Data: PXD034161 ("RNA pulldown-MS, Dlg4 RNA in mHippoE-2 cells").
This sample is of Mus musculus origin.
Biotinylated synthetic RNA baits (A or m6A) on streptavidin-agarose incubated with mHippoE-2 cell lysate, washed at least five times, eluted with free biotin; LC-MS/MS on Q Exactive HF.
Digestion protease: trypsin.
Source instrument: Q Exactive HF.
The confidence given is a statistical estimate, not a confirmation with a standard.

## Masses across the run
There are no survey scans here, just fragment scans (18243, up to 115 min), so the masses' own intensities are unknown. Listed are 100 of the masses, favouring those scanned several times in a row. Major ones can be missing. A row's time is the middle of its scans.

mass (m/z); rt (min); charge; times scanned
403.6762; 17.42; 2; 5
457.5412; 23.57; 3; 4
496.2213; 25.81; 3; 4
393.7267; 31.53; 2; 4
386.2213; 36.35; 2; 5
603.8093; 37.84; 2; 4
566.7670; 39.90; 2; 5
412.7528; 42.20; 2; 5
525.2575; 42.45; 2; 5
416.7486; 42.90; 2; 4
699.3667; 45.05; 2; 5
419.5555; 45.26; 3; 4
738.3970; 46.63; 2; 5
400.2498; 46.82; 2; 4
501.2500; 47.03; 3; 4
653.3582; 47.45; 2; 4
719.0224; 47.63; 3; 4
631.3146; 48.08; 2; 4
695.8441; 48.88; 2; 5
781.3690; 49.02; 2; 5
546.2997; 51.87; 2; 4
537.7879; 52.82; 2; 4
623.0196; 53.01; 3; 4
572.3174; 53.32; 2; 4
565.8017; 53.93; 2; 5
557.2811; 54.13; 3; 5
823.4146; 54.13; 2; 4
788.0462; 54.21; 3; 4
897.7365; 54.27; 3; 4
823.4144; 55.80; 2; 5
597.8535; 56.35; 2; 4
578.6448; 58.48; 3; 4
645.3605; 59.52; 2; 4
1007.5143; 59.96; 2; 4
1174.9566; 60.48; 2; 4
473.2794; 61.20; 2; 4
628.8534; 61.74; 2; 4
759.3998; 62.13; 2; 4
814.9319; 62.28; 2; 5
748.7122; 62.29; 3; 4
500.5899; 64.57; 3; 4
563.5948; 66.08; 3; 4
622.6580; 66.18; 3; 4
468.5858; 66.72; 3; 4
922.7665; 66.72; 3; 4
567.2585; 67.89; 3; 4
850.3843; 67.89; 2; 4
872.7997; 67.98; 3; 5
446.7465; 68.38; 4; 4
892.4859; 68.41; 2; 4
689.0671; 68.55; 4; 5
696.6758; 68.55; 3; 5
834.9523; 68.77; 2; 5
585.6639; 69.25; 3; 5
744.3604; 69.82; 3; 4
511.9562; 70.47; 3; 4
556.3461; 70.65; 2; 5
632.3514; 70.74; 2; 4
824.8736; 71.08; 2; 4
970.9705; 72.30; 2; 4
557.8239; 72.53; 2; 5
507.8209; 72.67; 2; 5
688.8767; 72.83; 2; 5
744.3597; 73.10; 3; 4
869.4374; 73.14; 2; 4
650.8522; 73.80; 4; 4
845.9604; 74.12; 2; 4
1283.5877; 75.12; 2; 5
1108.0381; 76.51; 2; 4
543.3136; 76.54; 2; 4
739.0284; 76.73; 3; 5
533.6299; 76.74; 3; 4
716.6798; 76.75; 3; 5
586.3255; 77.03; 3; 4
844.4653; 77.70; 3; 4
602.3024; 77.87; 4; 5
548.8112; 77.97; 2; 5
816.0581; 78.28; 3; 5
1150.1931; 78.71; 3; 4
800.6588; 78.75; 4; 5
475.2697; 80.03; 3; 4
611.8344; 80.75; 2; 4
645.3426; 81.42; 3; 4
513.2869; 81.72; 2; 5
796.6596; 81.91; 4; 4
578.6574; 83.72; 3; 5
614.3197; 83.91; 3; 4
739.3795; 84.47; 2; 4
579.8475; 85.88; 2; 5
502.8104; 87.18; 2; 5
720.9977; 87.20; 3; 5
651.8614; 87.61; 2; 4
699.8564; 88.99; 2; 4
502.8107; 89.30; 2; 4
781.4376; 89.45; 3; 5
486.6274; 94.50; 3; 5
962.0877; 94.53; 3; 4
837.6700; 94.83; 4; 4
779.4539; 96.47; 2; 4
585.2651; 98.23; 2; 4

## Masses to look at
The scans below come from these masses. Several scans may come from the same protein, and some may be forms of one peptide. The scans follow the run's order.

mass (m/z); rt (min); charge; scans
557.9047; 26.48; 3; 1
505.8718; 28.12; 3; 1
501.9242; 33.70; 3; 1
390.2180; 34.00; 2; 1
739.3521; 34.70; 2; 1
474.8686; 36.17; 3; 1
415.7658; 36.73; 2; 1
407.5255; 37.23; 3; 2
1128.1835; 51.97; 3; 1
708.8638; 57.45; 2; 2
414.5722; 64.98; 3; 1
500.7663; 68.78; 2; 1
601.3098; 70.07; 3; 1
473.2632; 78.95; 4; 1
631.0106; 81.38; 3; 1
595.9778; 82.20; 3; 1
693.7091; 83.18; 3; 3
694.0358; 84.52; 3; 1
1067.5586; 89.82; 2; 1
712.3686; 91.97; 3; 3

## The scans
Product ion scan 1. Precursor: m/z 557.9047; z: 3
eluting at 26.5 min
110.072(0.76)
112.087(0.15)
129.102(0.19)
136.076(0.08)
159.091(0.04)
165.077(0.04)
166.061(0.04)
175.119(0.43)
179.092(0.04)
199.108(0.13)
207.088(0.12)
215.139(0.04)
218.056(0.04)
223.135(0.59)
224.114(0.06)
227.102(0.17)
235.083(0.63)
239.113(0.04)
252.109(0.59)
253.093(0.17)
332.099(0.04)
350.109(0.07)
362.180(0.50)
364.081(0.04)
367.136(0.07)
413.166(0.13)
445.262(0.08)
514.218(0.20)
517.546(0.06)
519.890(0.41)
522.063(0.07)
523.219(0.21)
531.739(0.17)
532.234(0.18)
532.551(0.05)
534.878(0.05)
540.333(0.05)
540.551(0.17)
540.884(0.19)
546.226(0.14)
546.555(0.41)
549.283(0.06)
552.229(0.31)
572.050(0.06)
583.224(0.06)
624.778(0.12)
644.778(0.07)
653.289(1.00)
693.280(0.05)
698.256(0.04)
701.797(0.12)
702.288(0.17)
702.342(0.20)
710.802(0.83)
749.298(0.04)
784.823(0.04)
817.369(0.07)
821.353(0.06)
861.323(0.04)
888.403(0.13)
Annotation: 110.072: immonium H; 112.087: immonium R-NH3; 136.076: immonium Y; 159.091: immonium W; 175.119: y1; 223.135: y3 2+; 224.114: a2; 235.083: b2-NH3; 252.109: b2; 253.093: int HD; 350.109: b3-NH3; 362.180: y5 2+; 367.136: b3; 445.262: y3; 519.890: y12 3+; 531.739: y8 2+; 552.229: precursor-NH3 3+; 624.778: y9 2+; 644.778: y10-NH3 2+; 653.289: y10 2+; 701.797: y11-H2O 2+; 702.288: y11-NH3 2+; 710.802: y11 2+; 749.298: b12 2+; 821.353: y6-NH3
Possible sequences:
1) NHDGWSHDYDNRR [99%]

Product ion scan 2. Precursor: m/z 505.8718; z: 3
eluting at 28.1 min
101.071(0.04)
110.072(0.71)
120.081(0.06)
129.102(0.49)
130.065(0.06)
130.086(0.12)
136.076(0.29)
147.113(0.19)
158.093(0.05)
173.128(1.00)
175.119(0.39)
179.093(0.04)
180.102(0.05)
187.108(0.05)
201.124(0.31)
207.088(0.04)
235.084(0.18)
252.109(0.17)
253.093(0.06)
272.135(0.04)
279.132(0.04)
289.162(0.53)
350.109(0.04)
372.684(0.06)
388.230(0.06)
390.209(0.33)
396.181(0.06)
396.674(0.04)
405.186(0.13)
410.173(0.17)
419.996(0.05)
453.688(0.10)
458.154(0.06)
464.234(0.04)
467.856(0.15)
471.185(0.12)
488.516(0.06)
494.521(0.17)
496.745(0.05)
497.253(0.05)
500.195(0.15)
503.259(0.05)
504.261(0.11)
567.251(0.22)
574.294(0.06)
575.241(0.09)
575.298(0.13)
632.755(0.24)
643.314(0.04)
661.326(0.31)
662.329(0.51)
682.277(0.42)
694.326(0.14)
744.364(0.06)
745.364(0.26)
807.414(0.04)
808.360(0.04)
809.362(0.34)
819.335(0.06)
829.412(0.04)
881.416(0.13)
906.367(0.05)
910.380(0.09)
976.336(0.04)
Relative to scan 1, the neutral mass is about 156.10 Da lighter. Recurring here: that scan's b2 and y1. Shifted by that mass, divided by the ion's charge: scan 1's y3 to 289.162 (y2 here), y8 2+ to 453.688 (y7 2+ here), y10 2+ to 575.241 (y9 2+ here), y11 2+ to 632.755 (y10 2+ here), y12 3+ to 467.856 (y11 3+ here).
Annotation: 110.072: immonium H; 136.076: immonium Y; 158.093: y1-NH3; 175.119: y1; 235.084: b2-NH3; 252.109: b2; 272.135: y2-NH3; 289.162: y2; 350.109: b3-NH3; 410.173: y6 2+; 453.688: y7 2+; 467.856: y11 3+; 500.195: precursor-NH3 3+; 567.251: y4; 575.241: y9 2+; 632.755: y10 2+; 682.277: y5; 819.335: y6; 906.367: y7
Possible sequences:
1) NHDGWSHDYDNR [99%]
Likely interfering peptide: SLM(+15.99)SADNVR (2+), giving 201.124: b2; 388.230: y3; 503.259: y4; 574.294: y5; 661.326: y6; 808.360: y7

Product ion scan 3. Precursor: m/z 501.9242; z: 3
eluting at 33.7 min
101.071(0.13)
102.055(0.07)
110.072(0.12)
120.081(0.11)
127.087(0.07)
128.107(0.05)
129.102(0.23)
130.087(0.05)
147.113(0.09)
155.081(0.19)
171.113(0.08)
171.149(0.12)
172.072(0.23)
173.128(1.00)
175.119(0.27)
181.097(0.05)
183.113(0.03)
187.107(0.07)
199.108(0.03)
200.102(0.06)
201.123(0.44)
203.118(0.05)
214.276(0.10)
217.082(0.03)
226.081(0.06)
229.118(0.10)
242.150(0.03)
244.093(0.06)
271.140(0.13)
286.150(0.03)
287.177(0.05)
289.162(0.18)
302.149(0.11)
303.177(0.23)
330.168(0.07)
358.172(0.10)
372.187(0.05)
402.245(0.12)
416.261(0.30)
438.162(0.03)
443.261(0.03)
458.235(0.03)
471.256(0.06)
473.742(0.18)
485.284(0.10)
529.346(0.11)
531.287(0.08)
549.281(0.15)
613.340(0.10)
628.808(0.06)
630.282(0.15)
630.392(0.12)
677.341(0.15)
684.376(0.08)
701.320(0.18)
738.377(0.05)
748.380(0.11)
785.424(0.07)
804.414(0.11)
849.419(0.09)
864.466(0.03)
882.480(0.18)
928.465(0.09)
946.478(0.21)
Annotation: 101.071: immonium Q; 171.113: int PT-CO; 172.072: int GN; 173.128: a2; 175.119: y1; 181.097: int PT-H2O; 183.113: b2-H2O; 187.107: int VS; 199.108: int PT; 200.102: int AQ; 201.123: b2; 271.140: int VGN; 286.150: y2-NH3; 303.177: y2; 358.172: int GNVS; 372.187: b4; 402.245: y3; 443.261: a5; 471.256: b5; 473.742: y8 2+; 485.284: y4-CH4SO; 549.281: y4; 613.340: y5-CH4SO; 677.341: y5; 684.376: y6-CH4SO; 738.377: b8-H2O; 748.380: y6; 785.424: y7-CH4SO; 849.419: y7; 882.480: y8-CH4SO; 928.465: y8-H2O; 946.478: y8
Possible sequences:
1) TVGNVSPTAQM(+15.99)VQR [99%]

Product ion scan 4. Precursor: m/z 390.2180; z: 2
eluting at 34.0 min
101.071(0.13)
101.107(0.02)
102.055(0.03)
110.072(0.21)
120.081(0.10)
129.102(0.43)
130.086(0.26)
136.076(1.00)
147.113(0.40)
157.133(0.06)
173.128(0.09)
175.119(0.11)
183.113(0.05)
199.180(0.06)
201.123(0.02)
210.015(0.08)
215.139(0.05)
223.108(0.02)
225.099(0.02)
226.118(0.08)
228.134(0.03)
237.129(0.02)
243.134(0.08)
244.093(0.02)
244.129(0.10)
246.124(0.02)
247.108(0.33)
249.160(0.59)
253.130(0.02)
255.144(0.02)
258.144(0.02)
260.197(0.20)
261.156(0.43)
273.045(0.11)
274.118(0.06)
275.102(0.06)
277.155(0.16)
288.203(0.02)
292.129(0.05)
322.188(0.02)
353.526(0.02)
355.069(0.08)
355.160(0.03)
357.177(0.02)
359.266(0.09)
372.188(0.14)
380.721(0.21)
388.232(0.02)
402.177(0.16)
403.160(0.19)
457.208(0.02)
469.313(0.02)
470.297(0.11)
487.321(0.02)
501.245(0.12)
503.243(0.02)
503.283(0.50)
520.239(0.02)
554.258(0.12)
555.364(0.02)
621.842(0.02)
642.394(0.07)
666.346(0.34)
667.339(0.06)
Annotation: no assignments
Possible sequences: unknown

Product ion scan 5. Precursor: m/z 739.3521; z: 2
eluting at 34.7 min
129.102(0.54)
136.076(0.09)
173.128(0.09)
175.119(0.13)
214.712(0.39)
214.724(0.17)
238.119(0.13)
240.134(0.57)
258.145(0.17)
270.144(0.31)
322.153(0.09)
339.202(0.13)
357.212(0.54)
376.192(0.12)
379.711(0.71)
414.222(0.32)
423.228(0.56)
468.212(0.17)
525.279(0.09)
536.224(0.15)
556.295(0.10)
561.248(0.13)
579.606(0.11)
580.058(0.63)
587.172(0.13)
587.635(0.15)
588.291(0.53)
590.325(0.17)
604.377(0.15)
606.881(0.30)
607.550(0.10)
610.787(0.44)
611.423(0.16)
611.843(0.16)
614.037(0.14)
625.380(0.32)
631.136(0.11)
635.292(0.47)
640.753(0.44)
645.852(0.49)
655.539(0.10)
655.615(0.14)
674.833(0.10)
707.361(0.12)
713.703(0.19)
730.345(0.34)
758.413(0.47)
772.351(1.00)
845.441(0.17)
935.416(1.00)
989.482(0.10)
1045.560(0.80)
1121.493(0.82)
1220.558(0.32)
Annotation: 136.076: immonium Y; 175.119: y1; 240.134: b2-H2O; 258.145: b2; 339.202: b3-H2O; 357.212: b3; 376.192: y3; 468.212: y7 2+; 525.279: b4-H2O; 536.224: y4; 561.248: y8 2+; 610.787: y9 2+; 635.292: y5; 674.833: y10 2+; 730.345: precursor-H2O 2+; 772.351: y6; 935.416: y7; 1121.493: y8; 1220.558: y9
Possible sequences:
1) EKVWYHVC(+57.02)SNR [99%]

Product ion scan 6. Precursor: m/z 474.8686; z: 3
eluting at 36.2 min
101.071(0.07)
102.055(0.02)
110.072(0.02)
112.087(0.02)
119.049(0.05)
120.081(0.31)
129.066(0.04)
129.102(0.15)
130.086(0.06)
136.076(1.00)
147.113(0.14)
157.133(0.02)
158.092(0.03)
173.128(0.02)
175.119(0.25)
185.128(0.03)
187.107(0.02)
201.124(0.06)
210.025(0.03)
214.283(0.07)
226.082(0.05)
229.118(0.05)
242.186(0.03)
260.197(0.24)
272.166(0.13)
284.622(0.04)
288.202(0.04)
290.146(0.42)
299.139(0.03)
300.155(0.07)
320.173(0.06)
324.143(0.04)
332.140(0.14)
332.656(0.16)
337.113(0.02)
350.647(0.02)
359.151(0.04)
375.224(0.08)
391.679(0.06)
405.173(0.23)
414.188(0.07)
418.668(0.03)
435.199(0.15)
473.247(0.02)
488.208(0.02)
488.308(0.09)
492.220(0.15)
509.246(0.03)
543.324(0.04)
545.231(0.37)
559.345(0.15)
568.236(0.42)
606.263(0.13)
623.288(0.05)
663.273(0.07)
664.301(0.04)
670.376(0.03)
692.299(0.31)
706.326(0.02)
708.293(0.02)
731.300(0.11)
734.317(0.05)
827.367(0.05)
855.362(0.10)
Annotation: 102.055: immonium E; 112.087: immonium R-NH3; 120.081: immonium F; 136.076: immonium Y; 158.092: y1-NH3; 175.119: y1; 284.622: y4 2+; 290.146: y2; 405.173: y3; 488.208: int SRED; 545.231: b5; 568.236: y4; 664.301: a6; 692.299: b6; 731.300: y5; 827.367: a7; 855.362: b7
Possible sequences:
1) GSREDFYYDDR [99%]
Likely interfering peptide: RYDGNQQALDLK (3+), giving 147.113: y1; 260.197: y2; 320.173: b2; 375.224: y3; 435.199: b3; 488.308: y4; 492.220: b4; 559.345: y5; 606.263: b5; 734.317: b6

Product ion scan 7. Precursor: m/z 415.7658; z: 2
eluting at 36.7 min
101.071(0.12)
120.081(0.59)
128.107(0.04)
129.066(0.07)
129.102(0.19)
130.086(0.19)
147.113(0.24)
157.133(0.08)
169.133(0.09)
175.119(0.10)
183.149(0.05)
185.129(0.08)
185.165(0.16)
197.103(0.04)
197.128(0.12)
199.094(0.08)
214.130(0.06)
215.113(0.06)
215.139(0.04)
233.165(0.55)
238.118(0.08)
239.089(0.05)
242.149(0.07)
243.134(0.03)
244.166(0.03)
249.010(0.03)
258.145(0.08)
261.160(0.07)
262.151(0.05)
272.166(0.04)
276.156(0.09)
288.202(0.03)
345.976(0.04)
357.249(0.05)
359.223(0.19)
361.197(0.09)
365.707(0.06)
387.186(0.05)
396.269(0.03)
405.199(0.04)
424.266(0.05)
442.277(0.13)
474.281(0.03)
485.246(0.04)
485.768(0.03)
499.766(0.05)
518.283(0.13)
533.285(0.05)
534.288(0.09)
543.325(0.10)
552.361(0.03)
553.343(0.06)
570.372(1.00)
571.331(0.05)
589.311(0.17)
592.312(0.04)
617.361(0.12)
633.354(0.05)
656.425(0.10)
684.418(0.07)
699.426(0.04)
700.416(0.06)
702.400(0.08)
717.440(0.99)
Annotation: 120.081: immonium F; 129.102: y1-H2O; 130.086: y1-NH3; 147.113: y1; 214.130: int GR; 233.165: a2; 261.160: b2; 357.249: y3; 359.223: y6 2+; 361.197: int FGR; 424.266: int GRPI; 474.281: b4; 553.343: y5-NH3; 570.372: y5; 571.331: b5; 656.425: a6; 684.418: b6; 700.416: y6-NH3; 717.440: y6
Possible sequences:
1) LFGRPIK [95%]

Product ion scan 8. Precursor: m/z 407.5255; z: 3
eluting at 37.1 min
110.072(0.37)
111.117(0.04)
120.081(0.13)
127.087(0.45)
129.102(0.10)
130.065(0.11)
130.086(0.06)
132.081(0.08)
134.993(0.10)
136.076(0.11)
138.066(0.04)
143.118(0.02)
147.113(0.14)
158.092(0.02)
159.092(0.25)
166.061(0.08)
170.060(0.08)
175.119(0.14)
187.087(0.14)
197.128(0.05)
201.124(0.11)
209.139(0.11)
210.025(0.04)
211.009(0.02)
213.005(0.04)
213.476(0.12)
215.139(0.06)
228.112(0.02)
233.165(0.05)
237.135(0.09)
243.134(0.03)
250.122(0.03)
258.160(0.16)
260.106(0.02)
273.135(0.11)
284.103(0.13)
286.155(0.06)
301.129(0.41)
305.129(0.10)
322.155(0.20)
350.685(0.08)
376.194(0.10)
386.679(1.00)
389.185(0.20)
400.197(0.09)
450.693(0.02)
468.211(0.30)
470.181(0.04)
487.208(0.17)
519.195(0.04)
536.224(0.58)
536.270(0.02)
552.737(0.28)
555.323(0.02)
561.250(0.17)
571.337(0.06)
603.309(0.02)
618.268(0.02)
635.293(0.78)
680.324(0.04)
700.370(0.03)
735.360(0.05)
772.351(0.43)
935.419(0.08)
Relative to scan 5, this peptide measures about 257.13 Da lighter. Shared peaks include scan 5's y1, y3, y4, y5, y6, y7, y7 2+ and y8 2+.
Annotation: 110.072: immonium H; 136.076: immonium Y; 158.092: y1-NH3; 159.092: immonium W; 175.119: y1; 209.139: int HV-CO; 237.135: int HV; 258.160: a2; 260.106: int VC(+57.02); 273.135: int YH-CO; 286.155: b2; 301.129: int YH; 376.194: y3; 386.679: y6 2+; 400.197: int YHV; 468.211: y7 2+; 487.208: int WYH; 519.195: y4-NH3; 536.224: y4; 552.737: y8-NH3 2+; 561.250: y8 2+; 618.268: y5-NH3; 635.293: y5; 772.351: y6; 935.419: y7
Possible sequences:
1) VWYHVC(+57.02)SNR [99%]

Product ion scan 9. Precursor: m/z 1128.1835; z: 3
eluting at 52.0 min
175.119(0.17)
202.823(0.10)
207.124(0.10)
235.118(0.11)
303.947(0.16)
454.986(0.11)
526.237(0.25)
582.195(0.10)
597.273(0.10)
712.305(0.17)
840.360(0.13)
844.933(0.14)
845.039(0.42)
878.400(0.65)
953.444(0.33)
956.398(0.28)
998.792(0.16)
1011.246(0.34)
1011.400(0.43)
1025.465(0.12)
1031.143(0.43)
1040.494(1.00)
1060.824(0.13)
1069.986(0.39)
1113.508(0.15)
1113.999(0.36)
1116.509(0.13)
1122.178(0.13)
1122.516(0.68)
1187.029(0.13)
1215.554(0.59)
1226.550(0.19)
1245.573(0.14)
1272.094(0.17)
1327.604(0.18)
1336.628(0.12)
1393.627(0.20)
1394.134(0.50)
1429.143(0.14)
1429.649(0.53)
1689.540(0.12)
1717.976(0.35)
Annotation: 175.119: y1; 207.124: int PH-CO; 235.118: int PH; 526.237: b5; 597.273: b6; 712.305: b7; 840.360: b8; 878.400: y15 2+; 953.444: b9; 1031.143: y28 3+; 1069.986: y19 2+; 1113.508: y20 2+; 1113.999: y20 2+ iso1; 1122.178: precursor-H2O 3+; 1122.516: precursor-NH3 3+; 1187.029: y21 2+; 1215.554: y22 2+; 1226.550: y10; 1272.094: y23 2+; 1327.604: y11; 1393.627: y25 2+; 1394.134: y25 2+ iso1; 1429.143: y26 2+
Possible sequences:
1) FGSPHADQLGFSPSAQPHGHTFNQSSSSQWR [90%]

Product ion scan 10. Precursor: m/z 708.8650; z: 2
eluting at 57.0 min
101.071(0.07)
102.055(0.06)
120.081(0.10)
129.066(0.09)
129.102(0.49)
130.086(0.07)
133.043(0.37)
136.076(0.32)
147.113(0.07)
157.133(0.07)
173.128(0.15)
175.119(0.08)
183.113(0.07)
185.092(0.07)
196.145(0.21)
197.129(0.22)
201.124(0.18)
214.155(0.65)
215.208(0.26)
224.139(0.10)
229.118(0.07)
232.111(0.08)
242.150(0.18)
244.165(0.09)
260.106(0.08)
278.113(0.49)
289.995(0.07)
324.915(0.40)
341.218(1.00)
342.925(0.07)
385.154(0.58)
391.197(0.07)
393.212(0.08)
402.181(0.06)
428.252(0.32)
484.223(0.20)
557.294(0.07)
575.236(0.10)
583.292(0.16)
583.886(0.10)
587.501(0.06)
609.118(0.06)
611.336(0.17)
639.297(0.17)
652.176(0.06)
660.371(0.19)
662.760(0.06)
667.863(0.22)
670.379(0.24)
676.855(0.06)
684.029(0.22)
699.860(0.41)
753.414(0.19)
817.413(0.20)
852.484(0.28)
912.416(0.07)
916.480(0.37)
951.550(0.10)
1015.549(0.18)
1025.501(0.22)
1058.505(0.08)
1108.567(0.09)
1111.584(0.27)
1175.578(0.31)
Annotation: 101.071: a1; 102.055: immonium E; 129.102: y1-H2O; 130.086: y1-NH3; 133.043: immonium C(cam); 147.113: y1; 185.092: int SP; 214.155: a2; 224.139: b2-H2O; 232.111: int C(+57.02)V-CO; 242.150: b2; 244.165: y2; 260.106: int C(+57.02)V; 341.218: y3; 385.154: b3-NH3; 402.181: b3; 428.252: y4; 484.223: b4-NH3; 557.294: y5; 583.292: b5-NH3; 670.379: y6; 699.860: precursor-H2O 2+; 753.414: y7-CH4SO; 817.413: y7; 852.484: y8-CH4SO; 916.480: y8; 951.550: y9-CH4SO; 1015.549: y9; 1058.505: b9-H2O; 1111.584: y10-CH4SO; 1175.578: y10
Possible sequences:
1) QIC(+57.02)VVM(+15.99)LESPPK [99%]

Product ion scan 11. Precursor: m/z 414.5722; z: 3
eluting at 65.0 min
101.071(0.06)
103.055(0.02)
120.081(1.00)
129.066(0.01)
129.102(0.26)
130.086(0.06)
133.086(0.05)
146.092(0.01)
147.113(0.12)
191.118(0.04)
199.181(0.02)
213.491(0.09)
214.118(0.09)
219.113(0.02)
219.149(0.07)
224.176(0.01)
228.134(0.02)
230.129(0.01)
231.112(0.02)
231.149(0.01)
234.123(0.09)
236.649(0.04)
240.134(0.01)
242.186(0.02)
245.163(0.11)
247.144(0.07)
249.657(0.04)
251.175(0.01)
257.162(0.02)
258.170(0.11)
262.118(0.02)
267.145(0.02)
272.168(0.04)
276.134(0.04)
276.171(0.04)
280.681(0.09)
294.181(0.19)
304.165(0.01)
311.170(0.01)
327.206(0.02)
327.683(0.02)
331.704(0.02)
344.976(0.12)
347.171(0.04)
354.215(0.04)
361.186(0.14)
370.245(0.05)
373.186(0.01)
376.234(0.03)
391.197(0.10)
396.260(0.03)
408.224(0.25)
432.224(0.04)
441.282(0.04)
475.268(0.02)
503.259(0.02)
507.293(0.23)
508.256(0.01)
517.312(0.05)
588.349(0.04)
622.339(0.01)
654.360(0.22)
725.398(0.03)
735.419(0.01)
Annotation: 101.071: immonium Q; 120.081: immonium F; 129.102: y1-H2O; 130.086: y1-NH3; 147.113: y1; 191.118: int FA-CO; 214.118: int VN; 219.113: int FA; 219.149: int FV-CO; 224.176: b2-H2O; 234.123: int NF-CO; 242.186: b2; 247.144: int FV; 257.162: int KQ; 262.118: int NF; 276.134: int QF; 276.171: y2-H2O; 294.181: y2; 327.683: y5 2+; 347.171: int QFA; 361.186: int FVN; 370.245: b3; 391.197: y3-NH3; 408.224: y3; 432.224: int AFVN; 475.268: int KQFA; 507.293: y4; 508.256: int FVNF; 517.312: b4; 588.349: b5; 654.360: y5; 725.398: y6; 735.419: b6
Possible sequences:
1) LKQFAFVNFK [99%]

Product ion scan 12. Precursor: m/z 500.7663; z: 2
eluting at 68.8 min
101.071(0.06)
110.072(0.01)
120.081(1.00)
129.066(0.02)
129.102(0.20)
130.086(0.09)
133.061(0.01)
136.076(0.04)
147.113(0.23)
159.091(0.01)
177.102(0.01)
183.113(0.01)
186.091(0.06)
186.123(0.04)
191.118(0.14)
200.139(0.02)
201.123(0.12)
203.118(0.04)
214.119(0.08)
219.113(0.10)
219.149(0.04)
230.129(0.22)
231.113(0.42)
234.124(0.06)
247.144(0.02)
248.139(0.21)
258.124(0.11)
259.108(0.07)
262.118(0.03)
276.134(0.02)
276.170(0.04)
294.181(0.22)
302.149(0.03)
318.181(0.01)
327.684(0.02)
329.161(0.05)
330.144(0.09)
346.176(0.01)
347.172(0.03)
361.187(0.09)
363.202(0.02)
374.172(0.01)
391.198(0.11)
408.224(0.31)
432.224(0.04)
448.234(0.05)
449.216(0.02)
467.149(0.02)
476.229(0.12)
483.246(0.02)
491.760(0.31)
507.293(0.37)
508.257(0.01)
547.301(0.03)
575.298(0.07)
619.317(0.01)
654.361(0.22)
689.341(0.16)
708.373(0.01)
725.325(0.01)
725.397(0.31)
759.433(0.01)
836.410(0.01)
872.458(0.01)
Against scan 11, this peptide measures about 241.18 Da lighter. Recurring here: scan 11's y1, y2, y3, y4, y5, y5 2+ and y6. Moved by the same mass: scan 11's b4 to 276.134 (b2 here), b5 to 347.172 (b3 here).
Annotation: 101.071: a1; 120.081: immonium F; 129.102: y1-H2O; 130.086: y1-NH3; 147.113: y1; 186.123: int VN-CO; 191.118: int FA-CO; 214.119: int VN; 219.113: int FA; 219.149: int FV-CO; 234.124: int NF-CO; 247.144: int FV; 248.139: a2; 258.124: b2-H2O; 259.108: b2-NH3; 262.118: int NF; 276.134: b2; 276.170: y2-H2O; 294.181: y2; 318.181: int AFV; 327.684: y5 2+; 329.161: b3-H2O; 330.144: b3-NH3; 347.172: b3; 361.187: int FVN; 363.202: y6 2+; 391.198: y3-NH3; 408.224: y3; 432.224: int AFVN; 476.229: b4-H2O; 491.760: precursor-H2O 2+; 507.293: y4; 508.257: int FVNF; 575.298: b5-H2O; 654.361: y5; 689.341: b6-H2O; 708.373: y6-NH3; 725.397: y6; 836.410: b7-H2O; 872.458: y7
Possible sequences:
1) QFAFVNFK [99%]

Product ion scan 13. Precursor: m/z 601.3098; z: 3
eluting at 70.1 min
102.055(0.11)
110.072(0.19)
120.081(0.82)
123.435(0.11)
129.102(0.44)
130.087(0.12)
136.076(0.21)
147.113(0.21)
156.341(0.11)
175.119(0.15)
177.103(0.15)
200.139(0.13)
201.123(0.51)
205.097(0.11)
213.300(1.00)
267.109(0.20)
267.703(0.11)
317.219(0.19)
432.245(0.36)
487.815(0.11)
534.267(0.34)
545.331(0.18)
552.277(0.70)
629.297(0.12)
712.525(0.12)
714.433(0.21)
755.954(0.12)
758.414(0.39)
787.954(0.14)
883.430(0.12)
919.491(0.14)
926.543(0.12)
Annotation: 102.055: immonium E; 110.072: immonium H; 129.102: y1-H2O; 130.087: y1-NH3; 136.076: immonium Y; 147.113: y1; 267.109: b2; 317.219: y3; 432.245: y4; 534.267: b5-H2O; 545.331: y5; 552.277: b5; 629.297: b11 2+; 883.430: b8; 919.491: y8
Possible sequences:
1) HEVSVPYAM(+15.99)NLLN(+0.98)GIK [90%]

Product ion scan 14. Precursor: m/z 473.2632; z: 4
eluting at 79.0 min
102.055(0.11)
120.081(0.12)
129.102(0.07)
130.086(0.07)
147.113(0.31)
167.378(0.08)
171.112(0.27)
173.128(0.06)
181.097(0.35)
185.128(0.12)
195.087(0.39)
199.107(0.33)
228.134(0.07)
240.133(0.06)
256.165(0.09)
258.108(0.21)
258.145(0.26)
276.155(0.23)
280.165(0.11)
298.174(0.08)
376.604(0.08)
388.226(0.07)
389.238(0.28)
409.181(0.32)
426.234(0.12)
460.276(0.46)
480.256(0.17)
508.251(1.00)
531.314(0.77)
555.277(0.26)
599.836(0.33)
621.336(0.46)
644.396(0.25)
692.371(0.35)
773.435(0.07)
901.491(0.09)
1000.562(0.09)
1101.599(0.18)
Annotation: 102.055: immonium E; 129.102: y1-H2O; 130.086: y1-NH3; 147.113: y1; 171.112: int PT-CO; 181.097: int PT-H2O; 185.128: int LA; 195.087: b2; 199.107: int PT; 228.134: int VQ; 256.165: int LAA; 258.108: int QE; 258.145: y2-H2O; 276.155: y2; 280.165: int PTV-H2O; 298.174: int PTV; 389.238: y3; 409.181: b4; 426.234: int PTVQ; 460.276: y4; 480.256: a5; 508.251: b5; 531.314: y5; 555.277: int PTVQE; 599.836: y11 2+; 621.336: b6; 644.396: y6; 692.371: b7; 773.435: y7; 901.491: y8; 1000.562: y9
Possible sequences:
1) GHVDVLAPTVQELAALEK [99%]

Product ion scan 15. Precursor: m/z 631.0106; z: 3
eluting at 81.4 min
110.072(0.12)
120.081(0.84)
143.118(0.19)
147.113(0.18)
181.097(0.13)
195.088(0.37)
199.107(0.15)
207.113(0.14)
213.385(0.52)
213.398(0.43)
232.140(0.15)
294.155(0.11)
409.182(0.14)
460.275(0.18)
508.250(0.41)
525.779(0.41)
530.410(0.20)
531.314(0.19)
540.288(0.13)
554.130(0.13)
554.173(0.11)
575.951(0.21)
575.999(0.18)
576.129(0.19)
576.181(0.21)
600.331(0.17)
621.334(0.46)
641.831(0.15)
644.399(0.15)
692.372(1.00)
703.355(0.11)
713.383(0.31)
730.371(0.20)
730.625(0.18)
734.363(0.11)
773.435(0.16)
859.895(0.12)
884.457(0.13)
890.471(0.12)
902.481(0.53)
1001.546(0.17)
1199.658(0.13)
Against scan 14, the neutral mass is about 0.99 Da heavier. Shared peaks include scan 14's b5, b6, b7, y1, y4, y5, y6 and y7. Moved by the same mass, divided by the ion's charge: that scan's y8 to 902.481, y9 to 1001.546, y11 2+ to 600.331.
Annotation: 110.072: immonium H; 147.113: y1; 181.097: int PT-H2O; 195.088: b2; 199.107: int PT; 294.155: b3; 409.182: b4; 460.275: y4; 508.250: b5; 531.314: y5; 600.331: y11 2+; 621.334: b6; 644.399: y6; 692.372: b7; 773.435: y7; 890.471: b9; 902.481: y8; 1001.546: y9; 1199.658: y11
Possible sequences:
1) GHVDVLAPTVQ(+0.98)ELAALEK [99%]

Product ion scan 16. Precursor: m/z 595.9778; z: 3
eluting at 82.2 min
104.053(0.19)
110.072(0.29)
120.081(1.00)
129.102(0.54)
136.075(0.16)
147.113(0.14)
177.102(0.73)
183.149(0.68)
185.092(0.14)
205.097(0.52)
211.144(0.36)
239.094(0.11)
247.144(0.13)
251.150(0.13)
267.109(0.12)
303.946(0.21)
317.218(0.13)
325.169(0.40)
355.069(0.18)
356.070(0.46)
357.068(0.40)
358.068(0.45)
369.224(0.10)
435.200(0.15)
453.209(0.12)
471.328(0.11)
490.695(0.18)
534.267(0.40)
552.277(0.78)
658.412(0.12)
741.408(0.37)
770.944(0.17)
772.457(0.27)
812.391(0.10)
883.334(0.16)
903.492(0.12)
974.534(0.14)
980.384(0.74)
Against scan 13, the neutral mass is about 16.00 Da lighter. Recurring here: that scan's b2, b5, y1 and y3. Moved by the same mass: scan 13's y8 to 903.492.
Annotation: 104.053: immonium M; 110.072: immonium H; 129.102: y1-H2O; 136.075: immonium Y; 147.113: y1; 267.109: b2; 317.218: y3; 325.169: b6 2+; 435.200: b4-H2O; 453.209: b4; 534.267: b5-H2O; 552.277: b5; 658.412: y6; 772.457: y7; 812.391: b7; 903.492: y8; 974.534: y9
Possible sequences:
1) HEVSVPYAMNLLN(+0.98)GIK [95%]

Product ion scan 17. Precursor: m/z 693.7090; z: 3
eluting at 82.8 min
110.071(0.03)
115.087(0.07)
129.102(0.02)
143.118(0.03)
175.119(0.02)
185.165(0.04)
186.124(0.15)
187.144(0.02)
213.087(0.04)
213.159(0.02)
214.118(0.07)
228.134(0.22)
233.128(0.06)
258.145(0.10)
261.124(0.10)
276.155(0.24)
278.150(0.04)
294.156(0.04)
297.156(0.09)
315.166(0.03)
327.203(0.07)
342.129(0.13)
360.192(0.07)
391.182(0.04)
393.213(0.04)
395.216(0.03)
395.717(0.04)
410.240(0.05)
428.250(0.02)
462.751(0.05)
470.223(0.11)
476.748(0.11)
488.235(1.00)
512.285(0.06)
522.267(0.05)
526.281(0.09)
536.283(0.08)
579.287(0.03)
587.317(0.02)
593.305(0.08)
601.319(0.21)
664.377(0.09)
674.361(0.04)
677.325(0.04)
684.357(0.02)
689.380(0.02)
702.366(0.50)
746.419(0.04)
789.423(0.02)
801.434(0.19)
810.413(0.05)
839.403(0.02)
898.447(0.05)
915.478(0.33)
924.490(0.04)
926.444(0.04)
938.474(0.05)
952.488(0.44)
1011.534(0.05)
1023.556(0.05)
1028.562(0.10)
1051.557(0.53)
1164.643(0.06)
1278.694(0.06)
Annotation: 110.071: immonium H; 129.102: y1-H2O; 143.118: a2; 185.165: int VI-CO; 186.124: int NV-CO; 213.087: int PD; 213.159: int VI; 214.118: int NV; 228.134: int IN; 233.128: int PY-CO; 258.145: a3; 261.124: int PY; 276.155: y2; 294.156: int HGV; 297.156: b6 2+; 315.166: int NVT; 327.203: int VIN; 342.129: int PDE; 360.192: int VPY; 391.182: y3; 395.216: b8 2+; 428.250: int INVT; 470.223: y4-H2O; 476.748: b9 2+; 488.235: y4; 526.281: b10 2+; 536.283: b5; 587.317: int PYVIN; 593.305: b6; 601.319: y5; 674.361: b7-H2O; 684.357: y6-H2O; 689.380: b13 2+; 702.366: y6; 789.423: b8; 801.434: y7; 898.447: y8-NH3; 915.478: y8; 924.490: a9; 952.488: b9; 1023.556: a10; 1028.562: y9; 1051.557: b10; 1164.643: b11; 1278.694: b12
Possible sequences:
1) GIDIHGVPYVINVTLPDEK [99%]

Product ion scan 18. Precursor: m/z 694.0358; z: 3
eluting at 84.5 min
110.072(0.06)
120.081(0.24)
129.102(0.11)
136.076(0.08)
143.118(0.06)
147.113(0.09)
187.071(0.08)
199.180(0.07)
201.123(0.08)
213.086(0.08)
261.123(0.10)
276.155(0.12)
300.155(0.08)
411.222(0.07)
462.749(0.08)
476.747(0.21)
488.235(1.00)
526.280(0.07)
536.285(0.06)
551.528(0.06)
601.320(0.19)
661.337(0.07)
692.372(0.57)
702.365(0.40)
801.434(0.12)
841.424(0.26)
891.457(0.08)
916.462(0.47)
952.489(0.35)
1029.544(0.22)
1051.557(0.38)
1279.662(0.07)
Relative to scan 17, this peptide measures about 0.98 Da heavier. Shared peaks include that scan's b9 2+, b10, b10 2+, y2, y4, y5, y6 and y7. Moved by the same mass: scan 17's b12 to 1279.662, y8 to 916.462, y9 to 1029.544.
Annotation: 110.072: immonium H; 129.102: y1-H2O; 136.076: immonium Y; 143.118: a2; 147.113: y1; 201.123: int VT; 213.086: int PD; 261.123: int PY; 276.155: y2; 476.747: b9 2+; 488.235: y4; 526.280: b10 2+; 536.285: b5; 601.320: y5; 692.372: b7; 702.365: y6; 801.434: y7; 916.462: y8; 952.489: b9; 1029.544: y9; 1051.557: b10; 1279.662: b12
Possible sequences:
1) GIDIHGVPYVIN(+0.98)VTLPDEK [99%]

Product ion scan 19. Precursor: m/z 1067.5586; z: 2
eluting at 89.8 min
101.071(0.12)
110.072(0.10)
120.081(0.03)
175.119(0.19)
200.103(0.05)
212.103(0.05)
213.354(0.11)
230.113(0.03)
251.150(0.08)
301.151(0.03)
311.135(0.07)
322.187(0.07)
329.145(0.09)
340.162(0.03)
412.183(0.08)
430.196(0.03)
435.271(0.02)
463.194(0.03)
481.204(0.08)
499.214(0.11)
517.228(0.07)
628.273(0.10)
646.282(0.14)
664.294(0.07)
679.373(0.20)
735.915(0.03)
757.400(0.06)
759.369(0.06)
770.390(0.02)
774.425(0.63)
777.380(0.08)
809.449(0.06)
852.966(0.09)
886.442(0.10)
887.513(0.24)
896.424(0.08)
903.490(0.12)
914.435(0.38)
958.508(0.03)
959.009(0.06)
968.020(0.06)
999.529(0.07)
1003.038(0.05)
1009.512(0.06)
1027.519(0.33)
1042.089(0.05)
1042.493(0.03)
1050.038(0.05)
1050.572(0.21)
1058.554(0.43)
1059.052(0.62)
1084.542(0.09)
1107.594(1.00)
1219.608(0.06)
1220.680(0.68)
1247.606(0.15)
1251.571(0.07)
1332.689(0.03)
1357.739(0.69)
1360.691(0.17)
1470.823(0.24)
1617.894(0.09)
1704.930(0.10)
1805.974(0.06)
Annotation: 101.071: immonium Q; 110.072: immonium H; 120.081: immonium F; 175.119: y1; 200.103: int AQ; 212.103: int PN; 230.113: int QT; 251.150: int LH; 301.151: a3; 311.135: b3-H2O; 322.187: y2; 329.145: b3; 340.162: int PNQ; 412.183: b4-H2O; 430.196: b4; 435.271: y3; 499.214: b5-H2O; 517.228: b5; 646.282: b6-H2O; 664.294: b6; 679.373: y11 2+; 735.915: y12 2+; 757.400: y6-NH3; 759.369: b7-H2O; 774.425: y6; 777.380: b7; 809.449: y13 2+; 852.966: y14 2+; 886.442: a8; 887.513: y7; 896.424: b8-H2O; 903.490: y15 2+; 914.435: b8; 958.508: y16-H2O 2+; 959.009: y16-NH3 2+; 999.529: a9; 1003.038: y17 2+; 1009.512: b9-H2O; 1027.519: b9; 1050.572: y8; 1058.554: precursor-H2O 2+; 1059.052: precursor-NH3 2+; 1084.542: b10; 1107.594: y9; 1219.608: a11; 1220.680: y10; 1247.606: b11; 1332.689: a12; 1357.739: y11; 1360.691: b12; 1470.823: y12; 1617.894: y13; 1704.930: y14; 1805.974: y15
Possible sequences:
1) EAQTSFLHLGYLPNQLFR [99%]

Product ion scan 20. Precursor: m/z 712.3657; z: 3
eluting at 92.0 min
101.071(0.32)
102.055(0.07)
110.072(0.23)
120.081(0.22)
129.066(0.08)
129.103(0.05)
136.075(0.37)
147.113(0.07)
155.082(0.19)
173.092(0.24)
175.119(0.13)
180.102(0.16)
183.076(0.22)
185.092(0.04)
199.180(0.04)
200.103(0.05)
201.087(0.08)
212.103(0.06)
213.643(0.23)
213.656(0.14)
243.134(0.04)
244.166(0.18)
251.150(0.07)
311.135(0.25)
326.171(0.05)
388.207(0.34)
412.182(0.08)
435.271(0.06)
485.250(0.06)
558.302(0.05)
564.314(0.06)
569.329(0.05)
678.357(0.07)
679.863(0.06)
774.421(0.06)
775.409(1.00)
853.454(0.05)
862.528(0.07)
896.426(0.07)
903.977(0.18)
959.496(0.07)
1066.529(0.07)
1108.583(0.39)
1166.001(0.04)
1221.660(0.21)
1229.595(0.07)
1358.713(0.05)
Against scan 19, this peptide measures about 0.97 Da heavier. Recurring here: scan 19's y1 and y3. Moved by the same mass, divided by the ion's charge: that scan's y6 to 775.409, y9 to 1108.583, y10 to 1221.660, y11 to 1358.713, y11 2+ to 679.863.
Annotation: 101.071: immonium Q; 102.055: a1; 110.072: immonium H; 120.081: immonium F; 136.075: immonium Y; 173.092: a2; 175.119: y1; 183.076: b2-H2O; 200.103: int AQ; 201.087: b2; 212.103: int PN; 243.134: int Q(+0.98)L; 251.150: int LH; 311.135: b3-H2O; 388.207: y6 2+; 412.182: b4-H2O; 435.271: y3; 485.250: int SFLH; 564.314: y4; 678.357: y5; 679.863: y11 2+; 775.409: y6; 853.454: y14 2+; 896.426: b8-H2O; 903.977: y15 2+; 959.496: y16-NH3 2+; 1066.529: b10-H2O; 1108.583: y9; 1221.660: y10; 1229.595: b11-H2O; 1358.713: y11
Possible sequences:
1) EAQTSFLHLGYLPNQ(+0.98)LFR [85%]
2) EAQTSFLHLGYLPN(+0.98)QLFR [10%]

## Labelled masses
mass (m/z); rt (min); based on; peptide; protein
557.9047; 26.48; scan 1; NHDGWSHDYDNRR; Rbm7
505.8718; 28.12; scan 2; NHDGWSHDYDNR; Rbm7
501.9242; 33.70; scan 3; TVGNVSPTAQM(+15.99)VQR; Rbm7
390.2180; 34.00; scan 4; unknown; -
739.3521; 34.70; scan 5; EKVWYHVC(+57.02)SNR; Ddx1
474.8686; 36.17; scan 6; GSREDFYYDDR; Rbm7
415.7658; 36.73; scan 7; LFGRPIK; Rbm7
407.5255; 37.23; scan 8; VWYHVC(+57.02)SNR; Ddx1
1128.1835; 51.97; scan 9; FGSPHADQLGFSPSAQPHGHTFNQSSSSQWR; Rbm7
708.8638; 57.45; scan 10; QIC(+57.02)VVM(+15.99)LESPPK; Pcbp2 (or a close relative)
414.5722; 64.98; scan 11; LKQFAFVNFK; Rbm7
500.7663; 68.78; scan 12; QFAFVNFK; Rbm7
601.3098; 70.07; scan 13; HEVSVPYAM(+15.99)NLLN(+0.98)GIK; Rbm7
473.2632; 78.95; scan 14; GHVDVLAPTVQELAALEK; Ddx1
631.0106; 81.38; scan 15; GHVDVLAPTVQ(+0.98)ELAALEK; Ddx1
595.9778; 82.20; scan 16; HEVSVPYAMNLLN(+0.98)GIK; Rbm7
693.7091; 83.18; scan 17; GIDIHGVPYVINVTLPDEK; Ddx1
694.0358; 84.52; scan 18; GIDIHGVPYVIN(+0.98)VTLPDEK; Ddx1
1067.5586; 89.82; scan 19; EAQTSFLHLGYLPNQLFR; Ddx1
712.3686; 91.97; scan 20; EAQTSFLHLGYLPNQ(+0.98)LFR (site uncertain); Ddx1

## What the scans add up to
- Scans 1, 2, 3, 6, 7, 9, 11, 12, 13 and 16: 9 peptides of RNA-binding protein 7 (Rbm7, Q9CQT2). These scans cover residues 49-81, 120-133, 160-190 and 229-252 of its 265 residues.
- Scans 5, 8, 14, 15, 17, 18, 19 and 20: 5 peptides of ATP-dependent RNA helicase DDX1 (Ddx1, Q91VR5). These scans cover residues 578-596, 624-634 and 703-738 of its 740 residues.